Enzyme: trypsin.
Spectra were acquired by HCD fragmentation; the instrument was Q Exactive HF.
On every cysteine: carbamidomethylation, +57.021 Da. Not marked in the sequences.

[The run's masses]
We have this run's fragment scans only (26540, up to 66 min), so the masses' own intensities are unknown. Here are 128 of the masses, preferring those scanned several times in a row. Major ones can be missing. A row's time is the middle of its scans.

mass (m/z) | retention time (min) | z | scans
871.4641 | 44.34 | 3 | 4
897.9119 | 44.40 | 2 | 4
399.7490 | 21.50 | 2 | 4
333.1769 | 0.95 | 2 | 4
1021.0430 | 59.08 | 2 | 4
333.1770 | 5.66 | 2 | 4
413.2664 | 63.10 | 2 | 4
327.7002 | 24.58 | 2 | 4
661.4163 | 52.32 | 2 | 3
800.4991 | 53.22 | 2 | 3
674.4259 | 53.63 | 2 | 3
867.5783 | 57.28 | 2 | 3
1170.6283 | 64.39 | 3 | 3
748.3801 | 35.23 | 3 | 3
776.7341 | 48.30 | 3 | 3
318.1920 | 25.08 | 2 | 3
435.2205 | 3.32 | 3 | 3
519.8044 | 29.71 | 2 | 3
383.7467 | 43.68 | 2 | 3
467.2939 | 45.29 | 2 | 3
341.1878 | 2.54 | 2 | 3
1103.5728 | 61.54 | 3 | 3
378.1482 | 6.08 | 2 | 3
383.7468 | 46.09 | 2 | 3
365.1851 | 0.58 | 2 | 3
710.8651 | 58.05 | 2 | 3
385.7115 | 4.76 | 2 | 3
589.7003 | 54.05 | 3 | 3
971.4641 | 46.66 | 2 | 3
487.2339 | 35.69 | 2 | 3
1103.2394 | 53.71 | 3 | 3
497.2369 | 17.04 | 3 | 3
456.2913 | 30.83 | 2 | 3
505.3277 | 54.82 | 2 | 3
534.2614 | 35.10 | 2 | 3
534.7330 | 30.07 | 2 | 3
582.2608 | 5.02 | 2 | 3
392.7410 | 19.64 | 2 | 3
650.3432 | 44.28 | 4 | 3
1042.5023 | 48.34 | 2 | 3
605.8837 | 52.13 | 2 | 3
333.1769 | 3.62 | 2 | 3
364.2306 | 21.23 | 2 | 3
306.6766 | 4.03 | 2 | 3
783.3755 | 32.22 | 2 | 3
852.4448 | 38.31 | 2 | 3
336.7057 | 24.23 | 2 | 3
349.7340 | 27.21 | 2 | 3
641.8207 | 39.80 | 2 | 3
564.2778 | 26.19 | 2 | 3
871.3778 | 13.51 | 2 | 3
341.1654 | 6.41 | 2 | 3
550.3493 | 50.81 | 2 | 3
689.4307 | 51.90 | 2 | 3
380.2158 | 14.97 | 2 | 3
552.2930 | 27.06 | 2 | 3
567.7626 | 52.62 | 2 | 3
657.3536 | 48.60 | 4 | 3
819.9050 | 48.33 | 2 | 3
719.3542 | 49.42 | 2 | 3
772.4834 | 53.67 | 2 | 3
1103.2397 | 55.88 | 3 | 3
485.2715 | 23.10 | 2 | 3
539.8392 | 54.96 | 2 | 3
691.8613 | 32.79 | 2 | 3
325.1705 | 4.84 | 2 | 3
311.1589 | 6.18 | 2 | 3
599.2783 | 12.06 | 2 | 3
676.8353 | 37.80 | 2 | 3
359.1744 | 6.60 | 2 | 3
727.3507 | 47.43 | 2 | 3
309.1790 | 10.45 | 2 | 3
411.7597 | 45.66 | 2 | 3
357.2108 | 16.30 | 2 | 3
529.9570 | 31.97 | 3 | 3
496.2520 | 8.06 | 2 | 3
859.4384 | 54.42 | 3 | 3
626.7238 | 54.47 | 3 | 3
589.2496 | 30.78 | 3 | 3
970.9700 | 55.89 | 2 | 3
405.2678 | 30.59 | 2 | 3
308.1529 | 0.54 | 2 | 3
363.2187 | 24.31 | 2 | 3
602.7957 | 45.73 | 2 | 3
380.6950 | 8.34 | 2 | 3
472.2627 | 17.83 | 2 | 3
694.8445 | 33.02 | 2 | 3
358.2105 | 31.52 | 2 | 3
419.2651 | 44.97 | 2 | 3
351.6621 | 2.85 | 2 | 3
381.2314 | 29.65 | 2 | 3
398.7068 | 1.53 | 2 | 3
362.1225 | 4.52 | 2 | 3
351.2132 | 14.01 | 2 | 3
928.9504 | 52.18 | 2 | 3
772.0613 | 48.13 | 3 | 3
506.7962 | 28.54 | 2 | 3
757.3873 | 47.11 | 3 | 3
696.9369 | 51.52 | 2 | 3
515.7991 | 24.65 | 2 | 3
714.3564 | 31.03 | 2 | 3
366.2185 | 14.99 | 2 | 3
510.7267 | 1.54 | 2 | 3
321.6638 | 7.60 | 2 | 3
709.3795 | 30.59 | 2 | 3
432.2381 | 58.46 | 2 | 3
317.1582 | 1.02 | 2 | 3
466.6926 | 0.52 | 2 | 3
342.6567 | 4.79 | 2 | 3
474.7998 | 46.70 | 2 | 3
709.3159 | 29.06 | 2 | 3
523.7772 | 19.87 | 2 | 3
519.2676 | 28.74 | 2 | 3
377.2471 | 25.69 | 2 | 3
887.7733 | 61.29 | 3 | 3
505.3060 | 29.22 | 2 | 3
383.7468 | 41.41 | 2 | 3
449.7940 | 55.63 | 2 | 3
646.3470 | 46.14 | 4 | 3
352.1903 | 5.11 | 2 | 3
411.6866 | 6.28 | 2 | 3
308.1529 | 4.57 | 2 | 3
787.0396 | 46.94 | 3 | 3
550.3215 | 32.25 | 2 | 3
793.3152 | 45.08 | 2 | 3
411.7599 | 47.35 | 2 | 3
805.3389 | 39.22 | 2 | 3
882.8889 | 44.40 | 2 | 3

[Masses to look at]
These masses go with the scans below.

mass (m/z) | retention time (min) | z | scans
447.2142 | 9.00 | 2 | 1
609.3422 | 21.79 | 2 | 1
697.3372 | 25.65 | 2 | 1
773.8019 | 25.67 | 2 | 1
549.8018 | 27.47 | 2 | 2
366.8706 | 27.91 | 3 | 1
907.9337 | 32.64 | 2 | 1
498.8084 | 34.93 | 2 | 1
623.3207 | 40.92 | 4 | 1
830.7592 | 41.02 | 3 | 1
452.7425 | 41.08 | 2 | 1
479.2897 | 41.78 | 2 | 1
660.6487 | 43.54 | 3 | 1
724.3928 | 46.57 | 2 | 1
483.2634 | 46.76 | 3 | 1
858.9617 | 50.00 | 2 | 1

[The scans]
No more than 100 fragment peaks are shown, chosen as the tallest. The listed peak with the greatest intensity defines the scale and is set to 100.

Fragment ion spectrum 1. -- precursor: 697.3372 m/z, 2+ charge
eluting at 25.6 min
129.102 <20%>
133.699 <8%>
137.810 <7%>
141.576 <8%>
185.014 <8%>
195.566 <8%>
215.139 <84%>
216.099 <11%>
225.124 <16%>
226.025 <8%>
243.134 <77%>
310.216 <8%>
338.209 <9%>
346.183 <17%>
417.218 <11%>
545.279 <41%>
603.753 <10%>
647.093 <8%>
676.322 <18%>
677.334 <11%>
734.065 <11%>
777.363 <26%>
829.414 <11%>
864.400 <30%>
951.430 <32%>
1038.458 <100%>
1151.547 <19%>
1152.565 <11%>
Sequence: ELISSSTMGAAGNR
Confidence: 99%
Alternative assignments: none found
Fragment ions: 215.139 (a2); 225.124 (b2-H2O); 243.134 (b2); 338.209 (b3-H2O); 346.183 (y3); 417.218 (y4); 545.279 (y6); 676.322 (y7); 777.363 (y8); 864.400 (y9); 951.430 (y10); 1038.458 (y11); 1151.547 (y12)

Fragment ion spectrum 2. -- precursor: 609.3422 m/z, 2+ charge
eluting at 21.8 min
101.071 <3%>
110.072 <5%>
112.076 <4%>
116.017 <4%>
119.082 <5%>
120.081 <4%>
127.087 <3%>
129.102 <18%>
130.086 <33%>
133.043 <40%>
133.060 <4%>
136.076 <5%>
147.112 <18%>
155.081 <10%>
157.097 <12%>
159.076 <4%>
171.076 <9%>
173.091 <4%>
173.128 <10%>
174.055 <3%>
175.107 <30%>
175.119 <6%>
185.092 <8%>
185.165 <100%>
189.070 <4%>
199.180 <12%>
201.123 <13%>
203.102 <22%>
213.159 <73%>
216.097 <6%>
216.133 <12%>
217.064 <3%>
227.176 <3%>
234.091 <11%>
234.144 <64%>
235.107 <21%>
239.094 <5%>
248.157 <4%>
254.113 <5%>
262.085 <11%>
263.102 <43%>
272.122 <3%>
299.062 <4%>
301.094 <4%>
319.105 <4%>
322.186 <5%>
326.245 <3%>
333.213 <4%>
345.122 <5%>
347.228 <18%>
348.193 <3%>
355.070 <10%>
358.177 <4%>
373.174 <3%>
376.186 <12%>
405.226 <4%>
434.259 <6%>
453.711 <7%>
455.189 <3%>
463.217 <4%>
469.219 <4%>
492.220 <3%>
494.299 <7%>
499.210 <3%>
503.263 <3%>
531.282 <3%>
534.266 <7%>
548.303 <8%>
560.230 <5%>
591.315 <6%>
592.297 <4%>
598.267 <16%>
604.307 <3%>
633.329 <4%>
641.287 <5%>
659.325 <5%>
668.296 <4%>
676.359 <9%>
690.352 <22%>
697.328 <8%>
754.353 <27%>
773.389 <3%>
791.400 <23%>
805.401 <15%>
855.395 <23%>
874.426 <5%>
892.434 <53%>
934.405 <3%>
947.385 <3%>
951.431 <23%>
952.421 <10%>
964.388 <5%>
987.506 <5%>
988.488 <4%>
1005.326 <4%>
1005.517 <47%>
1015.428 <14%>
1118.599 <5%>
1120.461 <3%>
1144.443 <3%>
Sequence: VLLSEQNTVSK
Confidence: 99%
Alternative assignments: none found
Fragment ions: 101.071 (Imm-Q); 129.102 (y1-H2O); 130.086 (y1-NH3); 147.112 (y1); 173.128 (LS-CO internal); 185.165 (a2); 199.180 (LL-CO internal); 201.123 (LS internal); 213.159 (b2); 216.097 (NT internal); 216.133 (y2-H2O); 227.176 (LL internal); 234.144 (y2); 326.245 (b3); 333.213 (y3); 434.259 (y4); 503.263 (y9 2+); 548.303 (y5); 676.359 (y6); 805.401 (y7); 874.426 (y8-H2O); 892.434 (y8); 987.506 (y9-H2O); 988.488 (y9-NH3); 1005.517 (y9); 1118.599 (y10)

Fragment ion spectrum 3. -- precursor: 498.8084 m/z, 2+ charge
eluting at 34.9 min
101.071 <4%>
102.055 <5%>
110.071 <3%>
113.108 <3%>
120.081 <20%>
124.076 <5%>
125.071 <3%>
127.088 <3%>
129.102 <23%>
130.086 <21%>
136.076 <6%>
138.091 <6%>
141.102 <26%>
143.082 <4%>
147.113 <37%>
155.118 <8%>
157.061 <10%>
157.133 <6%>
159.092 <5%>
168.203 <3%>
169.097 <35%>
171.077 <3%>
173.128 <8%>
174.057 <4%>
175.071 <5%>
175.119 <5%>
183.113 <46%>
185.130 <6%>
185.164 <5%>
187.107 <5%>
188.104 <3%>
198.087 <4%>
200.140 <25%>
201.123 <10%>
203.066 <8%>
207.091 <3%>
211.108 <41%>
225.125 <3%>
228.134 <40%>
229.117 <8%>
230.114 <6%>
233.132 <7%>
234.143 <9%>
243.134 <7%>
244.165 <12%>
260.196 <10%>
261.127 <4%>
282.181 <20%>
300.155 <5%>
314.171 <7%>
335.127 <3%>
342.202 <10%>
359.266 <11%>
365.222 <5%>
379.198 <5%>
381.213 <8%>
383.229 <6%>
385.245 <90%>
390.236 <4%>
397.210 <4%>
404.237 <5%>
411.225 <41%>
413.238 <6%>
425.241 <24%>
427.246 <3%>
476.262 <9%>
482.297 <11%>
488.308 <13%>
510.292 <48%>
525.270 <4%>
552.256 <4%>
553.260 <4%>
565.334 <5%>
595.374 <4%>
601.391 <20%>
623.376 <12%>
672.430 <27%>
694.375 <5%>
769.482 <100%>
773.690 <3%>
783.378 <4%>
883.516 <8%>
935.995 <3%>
Sequence: INPALEVIK
Confidence: 99%
Alternative assignments: none found
Fragment ions: 102.055 (Imm-E); 129.102 (y1-H2O); 130.086 (y1-NH3); 141.102 (PA-CO internal); 147.113 (y1); 157.133 (AL-CO internal); 169.097 (PA internal); 185.130 (AL internal); 200.140 (a2); 201.123 (EV-CO internal); 211.108 (b2-NH3); 225.125 (LE-H2O internal); 228.134 (b2); 229.117 (EV internal); 243.134 (LE internal); 260.196 (y2); 282.181 (PAL internal); 314.171 (ALE internal); 342.202 (LEV internal); 359.266 (y3); 379.198 (b4-NH3); 385.245 (y7 2+); 411.225 (PALE internal); 413.238 (ALEV internal); 488.308 (y4); 510.292 (PALEV internal); 601.391 (y5); 623.376 (PALEVI internal); 672.430 (y6); 769.482 (y7)

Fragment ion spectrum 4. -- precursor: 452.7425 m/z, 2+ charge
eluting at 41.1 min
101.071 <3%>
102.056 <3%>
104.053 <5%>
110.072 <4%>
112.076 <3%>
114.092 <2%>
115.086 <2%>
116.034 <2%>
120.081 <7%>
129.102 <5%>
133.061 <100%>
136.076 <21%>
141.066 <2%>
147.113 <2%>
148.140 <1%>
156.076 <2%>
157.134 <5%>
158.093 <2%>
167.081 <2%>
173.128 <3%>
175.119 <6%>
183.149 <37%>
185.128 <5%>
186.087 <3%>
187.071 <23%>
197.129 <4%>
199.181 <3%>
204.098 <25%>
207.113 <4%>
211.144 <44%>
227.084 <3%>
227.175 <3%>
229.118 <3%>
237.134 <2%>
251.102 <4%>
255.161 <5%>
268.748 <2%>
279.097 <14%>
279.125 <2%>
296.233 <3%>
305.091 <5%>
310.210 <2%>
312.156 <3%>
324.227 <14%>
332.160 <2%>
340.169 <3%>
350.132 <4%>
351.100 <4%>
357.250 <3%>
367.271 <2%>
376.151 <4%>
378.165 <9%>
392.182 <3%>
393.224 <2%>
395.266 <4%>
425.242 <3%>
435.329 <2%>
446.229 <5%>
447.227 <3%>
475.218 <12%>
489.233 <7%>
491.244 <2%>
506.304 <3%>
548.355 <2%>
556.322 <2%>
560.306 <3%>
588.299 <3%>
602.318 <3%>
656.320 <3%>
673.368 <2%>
Sequence: YDVPIIAN
Confidence: 98%
Alternative assignments: none found
Fragment ions: 116.034 (y1-NH3); 133.061 (y1); 136.076 (Imm-Y); 157.134 (IA-CO internal); 183.149 (PI-CO internal); 185.128 (IA internal); 186.087 (y2-H2O); 187.071 (y2-NH3); 197.129 (VP internal); 199.181 (II-CO internal); 204.098 (y2); 211.144 (PI internal); 227.175 (II internal); 251.102 (a2); 279.097 (b2); 310.210 (VPI internal); 312.156 (DVP internal); 324.227 (PII internal); 378.165 (b3); 395.266 (PIIA internal); 425.242 (DVPI internal); 447.227 (a4); 475.218 (b4); 560.306 (a5); 588.299 (b5)

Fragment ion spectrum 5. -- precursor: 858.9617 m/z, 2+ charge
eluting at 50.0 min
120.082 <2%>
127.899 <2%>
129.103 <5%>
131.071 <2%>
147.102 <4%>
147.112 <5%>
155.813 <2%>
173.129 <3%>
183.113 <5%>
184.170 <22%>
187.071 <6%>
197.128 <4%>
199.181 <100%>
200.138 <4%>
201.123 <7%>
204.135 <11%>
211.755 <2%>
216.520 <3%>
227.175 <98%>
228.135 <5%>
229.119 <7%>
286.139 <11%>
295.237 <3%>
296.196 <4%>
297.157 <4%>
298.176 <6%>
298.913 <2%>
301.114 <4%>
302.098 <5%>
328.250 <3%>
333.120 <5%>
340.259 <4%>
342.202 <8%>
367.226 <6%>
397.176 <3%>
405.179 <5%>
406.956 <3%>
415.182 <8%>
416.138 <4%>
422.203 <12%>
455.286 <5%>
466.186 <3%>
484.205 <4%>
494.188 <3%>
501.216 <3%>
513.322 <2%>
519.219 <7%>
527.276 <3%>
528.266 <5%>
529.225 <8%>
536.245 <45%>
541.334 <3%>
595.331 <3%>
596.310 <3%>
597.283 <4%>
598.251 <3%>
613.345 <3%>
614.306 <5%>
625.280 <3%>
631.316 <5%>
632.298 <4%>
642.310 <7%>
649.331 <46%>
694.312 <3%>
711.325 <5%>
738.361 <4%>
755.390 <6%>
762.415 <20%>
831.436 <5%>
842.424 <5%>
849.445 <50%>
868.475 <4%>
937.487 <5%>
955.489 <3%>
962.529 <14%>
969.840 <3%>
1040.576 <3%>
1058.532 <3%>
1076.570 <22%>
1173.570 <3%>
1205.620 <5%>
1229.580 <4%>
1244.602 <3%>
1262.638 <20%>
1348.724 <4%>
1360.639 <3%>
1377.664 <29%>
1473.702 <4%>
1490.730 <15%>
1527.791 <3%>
Sequence: ILLDGENLSIINW(diox)GK
Confidence: 90%
Alternative assignments: none found
Fragment ions: 129.103 (y1-H2O); 147.112 (y1); 173.129 (LS-CO internal); 183.113 (LS-H2O internal); 187.071 (GE internal); 199.181 (a2); 200.138 (NL-CO internal); 201.123 (LS internal); 204.135 (y2); 227.175 (b2); 228.135 (NL internal); 229.119 (LD internal); 286.139 (LDG internal); 301.114 (GEN internal); 302.098 (DGE internal); 333.120 (NW(diox) internal); 340.259 (b3); 342.202 (LLD internal); 405.179 (y3-NH3); 415.182 (LDGE internal); 416.138 (DGEN internal); 422.203 (y3); 455.286 (b4); 519.219 (y4-NH3); 536.245 (y4); 632.298 (y5-NH3); 649.331 (y5); 738.361 (b7-NH3); 755.390 (b7); 762.415 (y6); 831.436 (y7-H2O); 849.445 (y7); 868.475 (b8); 962.529 (y8); 1076.570 (y9); 1205.620 (y10); 1262.638 (y11); 1360.639 (y12-NH3); 1377.664 (y12)

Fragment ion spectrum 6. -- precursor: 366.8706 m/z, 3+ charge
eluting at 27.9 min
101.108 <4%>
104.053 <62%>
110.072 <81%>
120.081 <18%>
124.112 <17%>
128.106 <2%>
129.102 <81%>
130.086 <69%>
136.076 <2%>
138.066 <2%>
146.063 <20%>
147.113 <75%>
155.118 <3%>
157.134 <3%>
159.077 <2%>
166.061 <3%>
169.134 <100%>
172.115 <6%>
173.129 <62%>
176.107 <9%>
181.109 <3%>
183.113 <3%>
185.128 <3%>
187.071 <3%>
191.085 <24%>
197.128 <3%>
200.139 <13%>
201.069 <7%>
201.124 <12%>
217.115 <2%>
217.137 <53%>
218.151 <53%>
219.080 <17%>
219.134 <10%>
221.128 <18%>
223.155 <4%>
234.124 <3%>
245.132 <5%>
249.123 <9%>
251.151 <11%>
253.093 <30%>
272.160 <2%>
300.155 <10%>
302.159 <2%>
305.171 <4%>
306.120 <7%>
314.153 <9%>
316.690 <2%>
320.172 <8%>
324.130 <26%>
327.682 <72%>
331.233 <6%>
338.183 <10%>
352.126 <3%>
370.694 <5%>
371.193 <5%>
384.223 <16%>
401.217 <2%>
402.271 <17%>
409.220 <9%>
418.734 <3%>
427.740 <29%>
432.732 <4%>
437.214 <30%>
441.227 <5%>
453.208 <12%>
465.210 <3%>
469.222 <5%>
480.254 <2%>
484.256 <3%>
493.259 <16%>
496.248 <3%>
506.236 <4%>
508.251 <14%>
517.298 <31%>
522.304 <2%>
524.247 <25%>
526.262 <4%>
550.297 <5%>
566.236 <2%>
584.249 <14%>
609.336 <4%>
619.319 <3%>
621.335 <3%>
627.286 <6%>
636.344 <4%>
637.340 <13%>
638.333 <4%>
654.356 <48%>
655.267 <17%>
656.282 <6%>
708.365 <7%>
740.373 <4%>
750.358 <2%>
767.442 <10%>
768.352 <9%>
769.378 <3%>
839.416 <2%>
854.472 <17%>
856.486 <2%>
Sequence: IMSLHDAIAK
Confidence: 99%
Alternative assignments: none found
Fragment ions: 101.108 (Imm-K); 104.053 (Imm-M); 110.072 (Imm-H); 129.102 (y1-H2O); 130.086 (y1-NH3); 147.113 (y1); 157.134 (AI-CO internal); 159.077 (DA-CO internal); 185.128 (AI internal); 187.071 (DA internal); 191.085 (MS-CO internal); 200.139 (y2-H2O); 201.069 (MS-H2O internal); 201.124 (y2-NH3); 217.137 (a2); 218.151 (y2); 219.080 (MS internal); 223.155 (LH-CO internal); 245.132 (b2); 251.151 (LH internal); 253.093 (HD internal); 300.155 (DAI internal); 314.153 (b3-H2O); 320.172 (SLH-H2O internal); 324.130 (HDA internal); 327.682 (y6 2+); 331.233 (y3); 338.183 (SLH internal); 371.193 (DAIA internal); 384.223 (y7 2+); 402.271 (y4); 418.734 (y8-H2O 2+); 427.740 (y8 2+); 437.214 (LHDA internal); 441.227 (b8 2+); 453.208 (SLHD internal); 469.222 (MSLH internal); 484.256 (y9-H2O 2+); 493.259 (y9 2+); 517.298 (y5); 636.344 (y6-H2O); 654.356 (y6); 750.358 (b7-H2O); 767.442 (y7); 854.472 (y8)

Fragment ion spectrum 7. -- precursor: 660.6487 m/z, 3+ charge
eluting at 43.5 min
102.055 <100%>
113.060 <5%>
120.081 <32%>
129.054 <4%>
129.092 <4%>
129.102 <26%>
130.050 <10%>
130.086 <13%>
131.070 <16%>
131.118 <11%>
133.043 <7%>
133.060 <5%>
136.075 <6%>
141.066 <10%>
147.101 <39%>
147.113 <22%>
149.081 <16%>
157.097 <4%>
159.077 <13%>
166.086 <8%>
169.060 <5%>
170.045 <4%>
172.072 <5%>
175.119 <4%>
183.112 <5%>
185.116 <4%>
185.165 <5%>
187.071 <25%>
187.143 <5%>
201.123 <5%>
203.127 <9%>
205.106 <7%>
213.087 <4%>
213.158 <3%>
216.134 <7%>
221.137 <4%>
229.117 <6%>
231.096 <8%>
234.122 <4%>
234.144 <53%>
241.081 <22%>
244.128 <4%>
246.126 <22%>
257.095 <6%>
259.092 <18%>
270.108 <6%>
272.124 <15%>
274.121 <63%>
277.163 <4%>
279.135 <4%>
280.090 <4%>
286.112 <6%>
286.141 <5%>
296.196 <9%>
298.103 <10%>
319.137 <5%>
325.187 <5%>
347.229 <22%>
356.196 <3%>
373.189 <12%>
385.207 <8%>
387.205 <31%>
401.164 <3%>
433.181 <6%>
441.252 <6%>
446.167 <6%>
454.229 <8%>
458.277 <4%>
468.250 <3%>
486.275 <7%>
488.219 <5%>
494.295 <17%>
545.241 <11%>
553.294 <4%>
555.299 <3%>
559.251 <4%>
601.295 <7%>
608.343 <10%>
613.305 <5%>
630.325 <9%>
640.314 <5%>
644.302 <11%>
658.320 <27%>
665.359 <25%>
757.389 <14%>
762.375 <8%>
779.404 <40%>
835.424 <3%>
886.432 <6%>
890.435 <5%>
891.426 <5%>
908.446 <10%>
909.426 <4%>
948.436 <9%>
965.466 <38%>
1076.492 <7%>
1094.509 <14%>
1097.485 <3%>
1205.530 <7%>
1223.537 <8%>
Sequence: ICIVDGVEEGENGNFLSK
Confidence: 99%
Alternative assignments: none found
Fragment ions: 102.055 (Imm-E); 120.081 (Imm-F); 129.102 (y1-H2O); 130.086 (y1-NH3); 133.043 (Imm-C(cam)); 147.113 (y1); 157.097 (GV internal); 159.077 (EG-CO internal); 169.060 (EG-H2O internal); 172.072 (NG internal); 183.112 (LS-H2O internal); 185.165 (IV-CO internal); 187.071 (EG internal); 201.123 (LS internal); 213.158 (IV internal); 216.134 (y2-H2O); 229.117 (VE internal); 231.096 (EE-CO internal); 234.144 (y2); 241.081 (EE-H2O internal); 246.126 (a2); 259.092 (EE internal); 272.124 (VDG internal); 274.121 (b2); 286.112 (NGN internal); 286.141 (GVE internal); 319.137 (GNF internal); 347.229 (y3); 373.189 (CIV internal); 385.207 (IVDG internal); 387.205 (b3); 401.164 (DGVE internal); 433.181 (NGNF internal); 458.277 (a4); 486.275 (b4); 488.219 (CIVD internal); 494.295 (y4); 601.295 (b5); 608.343 (y5); 630.325 (a6); 640.314 (b6-H2O); 658.320 (b6); 665.359 (y6); 757.389 (b7); 762.375 (y7-NH3); 779.404 (y7); 886.432 (b8); 890.435 (y8-H2O); 891.426 (y8-NH3); 908.446 (y8); 948.436 (y9-NH3); 965.466 (y9); 1076.492 (y10-H2O); 1094.509 (y10)

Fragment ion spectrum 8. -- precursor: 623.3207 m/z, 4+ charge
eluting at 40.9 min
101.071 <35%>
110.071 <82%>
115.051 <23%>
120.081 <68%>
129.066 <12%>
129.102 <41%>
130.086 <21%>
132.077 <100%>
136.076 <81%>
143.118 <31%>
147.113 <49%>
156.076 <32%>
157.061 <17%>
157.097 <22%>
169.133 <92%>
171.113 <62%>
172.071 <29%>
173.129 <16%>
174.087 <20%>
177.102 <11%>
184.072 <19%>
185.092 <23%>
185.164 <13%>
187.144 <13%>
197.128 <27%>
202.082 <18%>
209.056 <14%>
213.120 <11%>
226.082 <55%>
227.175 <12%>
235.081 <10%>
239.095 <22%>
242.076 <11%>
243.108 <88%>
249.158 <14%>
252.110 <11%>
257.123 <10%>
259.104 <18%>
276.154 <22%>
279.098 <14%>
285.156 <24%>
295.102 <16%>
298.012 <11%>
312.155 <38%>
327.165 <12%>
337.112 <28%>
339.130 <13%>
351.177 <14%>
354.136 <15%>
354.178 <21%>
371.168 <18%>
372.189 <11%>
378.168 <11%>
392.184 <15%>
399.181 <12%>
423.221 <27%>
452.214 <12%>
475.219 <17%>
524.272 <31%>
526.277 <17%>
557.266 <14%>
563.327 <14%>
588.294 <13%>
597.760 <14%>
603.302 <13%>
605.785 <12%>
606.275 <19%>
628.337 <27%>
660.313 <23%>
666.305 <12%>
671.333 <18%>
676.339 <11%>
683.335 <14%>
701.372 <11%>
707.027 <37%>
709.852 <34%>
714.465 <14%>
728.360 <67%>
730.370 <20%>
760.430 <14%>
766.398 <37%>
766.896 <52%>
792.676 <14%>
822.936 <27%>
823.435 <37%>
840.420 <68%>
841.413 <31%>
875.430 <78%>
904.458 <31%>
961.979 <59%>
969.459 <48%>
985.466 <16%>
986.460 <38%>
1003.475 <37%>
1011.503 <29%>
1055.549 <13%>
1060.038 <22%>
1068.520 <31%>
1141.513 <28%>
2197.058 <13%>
Sequence: IGNSPVDYIIVNHVEPDHSGSIK
Confidence: 99%
Alternative assignments: none found
Fragment ions: 110.071 (Imm-H); 129.102 (y1-H2O); 130.086 (y1-NH3); 136.076 (Imm-Y); 143.118 (a2); 147.113 (y1); 171.113 (b2); 259.104 (GNS internal); 285.156 (b3); 312.155 (PVD internal); 351.177 (VNH internal); 354.178 (b4-H2O); 372.189 (b4); 452.214 (b5-NH3); 475.219 (PVDY internal); 603.302 (y11 2+); 628.337 (y6); 660.313 (y12 2+); 666.305 (b7-NH3); 683.335 (b7); 707.027 (y19 3+); 709.852 (y13 2+); 766.398 (y14 2+); 766.896 (y14 2+ iso1); 822.936 (y15 2+); 823.435 (y15 2+ iso1); 840.420 (y8); 904.458 (y16 2+); 961.979 (y17 2+); 969.459 (y9); 1011.503 (y18 2+); 1055.549 (b10-NH3); 1060.038 (y19 2+); 1068.520 (y10)

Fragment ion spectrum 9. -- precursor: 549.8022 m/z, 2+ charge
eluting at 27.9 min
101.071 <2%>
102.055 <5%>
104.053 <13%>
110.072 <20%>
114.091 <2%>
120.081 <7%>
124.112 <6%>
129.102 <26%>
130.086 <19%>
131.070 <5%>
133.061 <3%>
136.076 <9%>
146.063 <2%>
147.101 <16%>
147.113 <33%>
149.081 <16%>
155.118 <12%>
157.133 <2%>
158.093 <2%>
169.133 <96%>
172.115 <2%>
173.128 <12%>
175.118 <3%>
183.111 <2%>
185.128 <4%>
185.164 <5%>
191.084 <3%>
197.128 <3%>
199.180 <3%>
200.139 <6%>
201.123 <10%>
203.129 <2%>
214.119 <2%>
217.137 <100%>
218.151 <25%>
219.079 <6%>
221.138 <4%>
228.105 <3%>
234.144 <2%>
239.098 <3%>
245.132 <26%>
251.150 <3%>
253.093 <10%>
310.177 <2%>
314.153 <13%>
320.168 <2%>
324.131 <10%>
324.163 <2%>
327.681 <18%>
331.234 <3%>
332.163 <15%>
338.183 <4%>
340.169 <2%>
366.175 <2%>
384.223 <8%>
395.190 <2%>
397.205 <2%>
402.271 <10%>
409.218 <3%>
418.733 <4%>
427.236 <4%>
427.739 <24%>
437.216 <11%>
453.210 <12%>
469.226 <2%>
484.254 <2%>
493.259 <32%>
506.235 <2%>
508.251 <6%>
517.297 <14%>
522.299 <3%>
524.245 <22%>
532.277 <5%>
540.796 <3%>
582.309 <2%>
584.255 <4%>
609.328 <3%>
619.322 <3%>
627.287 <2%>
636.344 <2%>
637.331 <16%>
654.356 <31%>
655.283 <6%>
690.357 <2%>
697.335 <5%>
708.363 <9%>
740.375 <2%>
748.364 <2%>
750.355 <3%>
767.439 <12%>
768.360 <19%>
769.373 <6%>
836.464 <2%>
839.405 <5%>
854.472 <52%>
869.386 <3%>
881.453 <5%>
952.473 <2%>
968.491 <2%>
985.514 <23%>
Same neutral mass as scan 6, at another charge and at about the same time. Recurring here: scan 6's y5, y6, y6 2+, y7, y7 2+, y8, y8 2+ and y9 2+.
Sequence: IMSLHDAIAK
Confidence: 99%
Alternative assignments: none found
Fragment ions: 104.053 (Imm-M); 110.072 (Imm-H); 129.102 (y1-H2O); 130.086 (y1-NH3); 147.113 (y1); 157.133 (AI-CO internal); 185.128 (AI internal); 191.084 (MS-CO internal); 200.139 (y2-H2O); 201.123 (y2-NH3); 217.137 (a2); 218.151 (y2); 219.079 (MS internal); 245.132 (b2); 251.150 (LH internal); 253.093 (HD internal); 314.153 (b3-H2O); 324.131 (HDA internal); 327.681 (y6 2+); 331.234 (y3); 332.163 (b3); 338.183 (SLH internal); 340.169 (b6-H2O 2+); 366.175 (LHD internal); 384.223 (y7 2+); 402.271 (y4); 418.733 (y8-H2O 2+); 427.236 (b4-H2O); 427.739 (y8 2+); 437.216 (LHDA internal); 453.210 (SLHD internal); 484.254 (y9-H2O 2+); 493.259 (y9 2+); 517.297 (y5); 540.796 (p-H2O 2+); 582.309 (b5); 636.344 (y6-H2O); 637.331 (y6-NH3); 654.356 (y6); 697.335 (b6); 750.355 (b7-H2O); 767.439 (y7); 836.464 (y8-H2O); 854.472 (y8); 881.453 (b8); 968.491 (y9-NH3); 985.514 (y9)

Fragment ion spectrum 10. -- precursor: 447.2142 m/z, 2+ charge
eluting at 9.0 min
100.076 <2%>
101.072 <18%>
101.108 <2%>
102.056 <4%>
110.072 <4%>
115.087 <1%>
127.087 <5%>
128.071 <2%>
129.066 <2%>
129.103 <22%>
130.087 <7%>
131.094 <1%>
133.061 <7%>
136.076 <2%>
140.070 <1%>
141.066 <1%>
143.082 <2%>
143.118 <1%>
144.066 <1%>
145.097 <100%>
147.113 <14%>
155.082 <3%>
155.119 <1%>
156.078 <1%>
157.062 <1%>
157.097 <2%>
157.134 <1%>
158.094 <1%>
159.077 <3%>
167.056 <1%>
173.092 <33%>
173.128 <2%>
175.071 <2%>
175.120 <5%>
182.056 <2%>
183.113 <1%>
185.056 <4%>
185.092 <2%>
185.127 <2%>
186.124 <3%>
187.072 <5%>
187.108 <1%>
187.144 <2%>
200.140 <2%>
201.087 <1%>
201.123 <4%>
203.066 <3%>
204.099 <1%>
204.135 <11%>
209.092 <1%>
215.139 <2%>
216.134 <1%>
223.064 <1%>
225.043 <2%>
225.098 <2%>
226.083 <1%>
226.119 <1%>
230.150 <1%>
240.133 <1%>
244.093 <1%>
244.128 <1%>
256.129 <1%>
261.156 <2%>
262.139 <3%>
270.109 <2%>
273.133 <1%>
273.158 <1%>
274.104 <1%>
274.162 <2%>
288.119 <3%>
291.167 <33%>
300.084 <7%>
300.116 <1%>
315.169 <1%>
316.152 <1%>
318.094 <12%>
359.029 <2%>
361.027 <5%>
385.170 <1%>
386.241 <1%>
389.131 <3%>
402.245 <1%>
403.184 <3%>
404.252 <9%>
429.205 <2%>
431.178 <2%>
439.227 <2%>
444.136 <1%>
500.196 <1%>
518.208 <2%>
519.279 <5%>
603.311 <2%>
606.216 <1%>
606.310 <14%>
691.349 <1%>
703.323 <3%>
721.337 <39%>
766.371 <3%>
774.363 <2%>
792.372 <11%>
Sequence: TADSDISGK
Confidence: 99%
Alternative assignments: none found
Fragment ions: 101.108 (Imm-K); 129.103 (y1-H2O); 130.087 (y1-NH3); 145.097 (a2); 147.113 (y1); 155.082 (b2-H2O); 159.077 (AD-CO internal); 173.092 (b2); 173.128 (IS-CO internal); 175.071 (DS-CO internal); 183.113 (IS-H2O internal); 185.056 (DS-H2O internal); 186.124 (y2-H2O); 187.072 (AD internal); 187.108 (y2-NH3); 201.123 (IS internal); 203.066 (DS internal); 204.135 (y2); 270.109 (b3-H2O); 273.158 (y3-H2O); 274.104 (ADS internal); 288.119 (b3); 291.167 (y3); 300.084 (DSD-H2O internal); 316.152 (SDI internal); 318.094 (DSD internal); 386.241 (y4-H2O); 389.131 (ADSD internal); 403.184 (SDIS internal); 404.252 (y4); 431.178 (DSDI internal); 519.279 (y5); 606.310 (y6); 703.323 (y7-H2O); 721.337 (y7); 774.363 (y8-H2O); 792.372 (y8)

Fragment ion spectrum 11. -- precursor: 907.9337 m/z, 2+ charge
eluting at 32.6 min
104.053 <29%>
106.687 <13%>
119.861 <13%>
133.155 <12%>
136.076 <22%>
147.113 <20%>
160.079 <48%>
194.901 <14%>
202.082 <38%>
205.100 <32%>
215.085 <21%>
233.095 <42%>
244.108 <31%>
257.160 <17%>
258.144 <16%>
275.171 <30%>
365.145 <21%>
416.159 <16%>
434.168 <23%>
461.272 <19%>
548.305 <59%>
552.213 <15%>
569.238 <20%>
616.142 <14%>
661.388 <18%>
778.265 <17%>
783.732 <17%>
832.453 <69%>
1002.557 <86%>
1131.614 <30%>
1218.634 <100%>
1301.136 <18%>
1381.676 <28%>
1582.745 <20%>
Sequence: MTSNYSEGLGNISSVQK
Confidence: 99%
Alternative assignments: none found
Fragment ions: 104.053 (Imm-M); 136.076 (Imm-Y); 147.113 (y1); 202.082 (SN internal); 205.100 (a2); 215.085 (b2-H2O); 233.095 (b2); 257.160 (y2-H2O); 258.144 (y2-NH3); 275.171 (y2); 365.145 (SNY internal); 416.159 (b4-H2O); 434.168 (b4); 461.272 (y4); 548.305 (y5); 661.388 (y6); 832.453 (y8); 1002.557 (y10); 1218.634 (y12)

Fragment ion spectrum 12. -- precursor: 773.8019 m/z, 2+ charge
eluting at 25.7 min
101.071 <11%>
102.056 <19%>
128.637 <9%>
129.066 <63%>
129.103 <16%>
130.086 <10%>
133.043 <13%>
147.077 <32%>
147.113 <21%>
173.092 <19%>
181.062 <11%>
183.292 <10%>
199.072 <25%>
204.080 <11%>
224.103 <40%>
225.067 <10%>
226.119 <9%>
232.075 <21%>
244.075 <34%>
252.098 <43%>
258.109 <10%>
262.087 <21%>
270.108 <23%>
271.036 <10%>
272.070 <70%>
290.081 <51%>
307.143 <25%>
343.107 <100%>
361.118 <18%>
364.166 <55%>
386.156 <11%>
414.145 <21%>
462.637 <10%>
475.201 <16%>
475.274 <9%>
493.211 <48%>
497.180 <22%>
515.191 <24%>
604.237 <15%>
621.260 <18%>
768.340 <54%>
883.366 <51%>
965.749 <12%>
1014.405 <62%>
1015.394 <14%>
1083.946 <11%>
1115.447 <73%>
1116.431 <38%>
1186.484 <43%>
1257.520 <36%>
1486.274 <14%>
Sequence: ECAATMDFQEGCK
Confidence: 99%
Alternative assignments: none found
Fragment ions: 101.071 (Imm-Q); 102.056 (a1); 129.103 (y1-H2O); 130.086 (y1-NH3); 133.043 (Imm-C(cam)); 147.113 (y1); 173.092 (AT internal); 204.080 (CA-CO internal); 232.075 (CA internal); 258.109 (QE internal); 262.087 (a2); 272.070 (b2-H2O); 290.081 (b2); 307.143 (y2); 343.107 (b3-H2O); 361.118 (b3); 364.166 (y3); 414.145 (b4-H2O); 475.201 (y4-H2O); 493.211 (y4); 515.191 (b5-H2O); 604.237 (y5-NH3); 621.260 (y5); 768.340 (y6); 883.366 (y7); 1014.405 (y8); 1115.447 (y9); 1186.484 (y10); 1257.520 (y11)

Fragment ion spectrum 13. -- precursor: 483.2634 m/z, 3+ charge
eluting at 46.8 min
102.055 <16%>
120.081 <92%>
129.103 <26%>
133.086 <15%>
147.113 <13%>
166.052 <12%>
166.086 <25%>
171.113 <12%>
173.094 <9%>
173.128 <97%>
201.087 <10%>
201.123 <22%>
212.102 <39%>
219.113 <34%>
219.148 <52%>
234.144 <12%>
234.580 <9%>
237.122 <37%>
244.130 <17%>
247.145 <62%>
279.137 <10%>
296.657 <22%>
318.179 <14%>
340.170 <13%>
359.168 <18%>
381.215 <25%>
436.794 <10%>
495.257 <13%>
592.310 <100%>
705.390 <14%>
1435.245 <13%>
Sequence: SISGVAEVLPNFSK
Confidence: 99%
Alternative assignments: none found
Fragment ions: 102.055 (Imm-E); 120.081 (Imm-F); 129.103 (y1-H2O); 147.113 (y1); 171.113 (VA internal); 173.094 (AE-CO internal); 173.128 (a2); 201.087 (AE internal); 201.123 (b2); 212.102 (PN internal); 234.144 (y2); 244.130 (SGV internal); 296.657 (y5 2+); 381.215 (y3); 495.257 (y4); 592.310 (y5); 705.390 (y6)

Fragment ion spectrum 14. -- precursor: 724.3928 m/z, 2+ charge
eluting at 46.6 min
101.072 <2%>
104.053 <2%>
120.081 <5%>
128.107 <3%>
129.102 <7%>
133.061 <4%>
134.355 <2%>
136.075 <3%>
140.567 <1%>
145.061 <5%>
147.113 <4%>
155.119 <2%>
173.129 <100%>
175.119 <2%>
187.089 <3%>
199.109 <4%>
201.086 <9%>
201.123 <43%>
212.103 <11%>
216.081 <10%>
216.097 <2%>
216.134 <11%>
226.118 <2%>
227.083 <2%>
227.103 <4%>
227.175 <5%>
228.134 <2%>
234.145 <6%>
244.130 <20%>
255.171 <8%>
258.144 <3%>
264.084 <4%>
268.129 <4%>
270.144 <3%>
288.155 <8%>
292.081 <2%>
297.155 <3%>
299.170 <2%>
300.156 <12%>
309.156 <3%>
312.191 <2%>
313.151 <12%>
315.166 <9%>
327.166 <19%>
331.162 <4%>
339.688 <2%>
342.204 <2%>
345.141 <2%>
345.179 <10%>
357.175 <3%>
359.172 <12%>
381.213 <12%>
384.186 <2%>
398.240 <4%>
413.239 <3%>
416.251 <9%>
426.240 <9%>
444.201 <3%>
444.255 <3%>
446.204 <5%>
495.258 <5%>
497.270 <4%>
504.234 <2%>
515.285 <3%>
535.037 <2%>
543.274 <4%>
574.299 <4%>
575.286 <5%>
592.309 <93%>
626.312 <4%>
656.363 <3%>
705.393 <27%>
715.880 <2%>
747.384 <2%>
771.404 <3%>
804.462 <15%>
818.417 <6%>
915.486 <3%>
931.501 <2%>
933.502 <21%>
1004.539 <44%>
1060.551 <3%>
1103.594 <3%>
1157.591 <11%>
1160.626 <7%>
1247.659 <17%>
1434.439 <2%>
The same neutral mass as scan 13, at another charge and at about the same time. The peaks in common include that scan's b2, y1, y2, y3, y4, y5 and y6.
Sequence: SISGVAEVLPNFSK
Confidence: 99%
Alternative assignments: none found
Fragment ions: 120.081 (Imm-F); 129.102 (y1-H2O); 145.061 (SG internal); 147.113 (y1); 173.129 (a2); 201.086 (AE internal); 201.123 (b2); 212.103 (PN internal); 216.134 (y2-H2O); 226.118 (SGV-H2O internal); 228.134 (GVA internal); 234.145 (y2); 244.130 (SGV internal); 258.144 (ISG internal); 270.144 (b3-H2O); 288.155 (b3); 300.156 (VAE internal); 315.166 (SGVA internal); 327.166 (b4-H2O); 342.204 (EVL internal); 345.179 (b4); 357.175 (GVAE internal); 359.172 (PNF internal); 381.213 (y3); 413.239 (AEVL internal); 446.204 (PNFS internal); 495.258 (y4); 497.270 (b6-H2O); 515.285 (b6); 574.299 (y5-H2O); 575.286 (y5-NH3); 592.309 (y5); 626.312 (b7-H2O); 705.393 (y6); 715.880 (p-NH3 2+); 804.462 (y7); 915.486 (y8-H2O); 933.502 (y8); 1004.539 (y9); 1160.626 (y11); 1247.659 (y12)

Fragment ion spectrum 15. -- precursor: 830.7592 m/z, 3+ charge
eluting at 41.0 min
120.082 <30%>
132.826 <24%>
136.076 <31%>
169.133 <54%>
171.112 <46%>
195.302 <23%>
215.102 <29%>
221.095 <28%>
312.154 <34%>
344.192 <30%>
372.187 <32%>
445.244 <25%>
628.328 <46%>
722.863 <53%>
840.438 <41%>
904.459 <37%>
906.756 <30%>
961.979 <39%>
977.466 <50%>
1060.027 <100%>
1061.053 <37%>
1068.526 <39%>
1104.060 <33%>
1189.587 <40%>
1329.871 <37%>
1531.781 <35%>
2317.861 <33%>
The same neutral mass as scan 8, in a different charge state and at about the same time. The peaks in common include scan 8's b2, b4, y6, y10, y16 2+, y17 2+ and y19 2+.
Sequence: IGNSPVDYIIVNHVEPDHSGSIK
Confidence: 90%
Alternative assignments: none found
Fragment ions: 136.076 (Imm-Y); 171.112 (b2); 312.154 (PVD internal); 344.192 (a4); 372.187 (b4); 628.328 (y6); 904.459 (y16 2+); 961.979 (y17 2+); 1060.027 (y19 2+); 1068.526 (y10); 1531.781 (y14)

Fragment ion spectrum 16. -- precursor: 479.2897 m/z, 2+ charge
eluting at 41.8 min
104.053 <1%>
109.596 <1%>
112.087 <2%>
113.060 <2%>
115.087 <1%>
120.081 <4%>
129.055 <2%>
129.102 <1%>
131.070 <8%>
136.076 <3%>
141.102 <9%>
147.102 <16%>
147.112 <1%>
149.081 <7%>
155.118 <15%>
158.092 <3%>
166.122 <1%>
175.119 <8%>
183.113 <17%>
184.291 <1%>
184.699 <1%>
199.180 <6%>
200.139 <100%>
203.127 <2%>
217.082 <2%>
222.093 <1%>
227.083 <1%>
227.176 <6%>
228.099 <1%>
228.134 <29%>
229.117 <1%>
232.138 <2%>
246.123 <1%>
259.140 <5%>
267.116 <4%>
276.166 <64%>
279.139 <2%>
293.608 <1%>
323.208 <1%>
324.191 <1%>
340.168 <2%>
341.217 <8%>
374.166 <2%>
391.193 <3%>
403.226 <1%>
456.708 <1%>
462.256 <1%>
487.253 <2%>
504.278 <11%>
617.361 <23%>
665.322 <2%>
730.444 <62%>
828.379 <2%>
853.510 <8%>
Sequence: NILLLDTR
Confidence: 95%
Alternative assignments: none found
Fragment ions: 112.087 (Imm-R-NH3); 158.092 (y1-NH3); 175.119 (y1); 199.180 (IL-CO internal); 200.139 (a2); 217.082 (DT internal); 227.176 (IL internal); 228.134 (b2); 229.117 (LD internal); 259.140 (y2-NH3); 276.166 (y2); 323.208 (b3-H2O); 324.191 (b3-NH3); 341.217 (b3); 374.166 (y3-NH3); 391.193 (y3); 487.253 (y4-NH3); 504.278 (y4); 617.361 (y5); 730.444 (y6)

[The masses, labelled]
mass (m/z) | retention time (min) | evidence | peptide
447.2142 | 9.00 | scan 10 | TADSDISGK
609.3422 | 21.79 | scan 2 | VLLSEQNTVSK
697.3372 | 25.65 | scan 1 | ELISSSTMGAAGNR
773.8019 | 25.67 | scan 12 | ECAATMDFQEGCK
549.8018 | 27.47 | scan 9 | IMSLHDAIAK
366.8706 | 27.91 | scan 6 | IMSLHDAIAK
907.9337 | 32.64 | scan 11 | MTSNYSEGLGNISSVQK
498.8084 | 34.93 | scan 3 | INPALEVIK
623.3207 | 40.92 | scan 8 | IGNSPVDYIIVNHVEPDHSGSIK
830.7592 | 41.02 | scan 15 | IGNSPVDYIIVNHVEPDHSGSIK
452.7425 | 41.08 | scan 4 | YDVPIIAN
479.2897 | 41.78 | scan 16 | NILLLDTR
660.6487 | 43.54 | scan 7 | ICIVDGVEEGENGNFLSK
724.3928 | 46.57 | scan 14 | SISGVAEVLPNFSK
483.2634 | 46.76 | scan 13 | SISGVAEVLPNFSK
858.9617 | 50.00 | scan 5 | ILLDGENLSIINW(diox)GK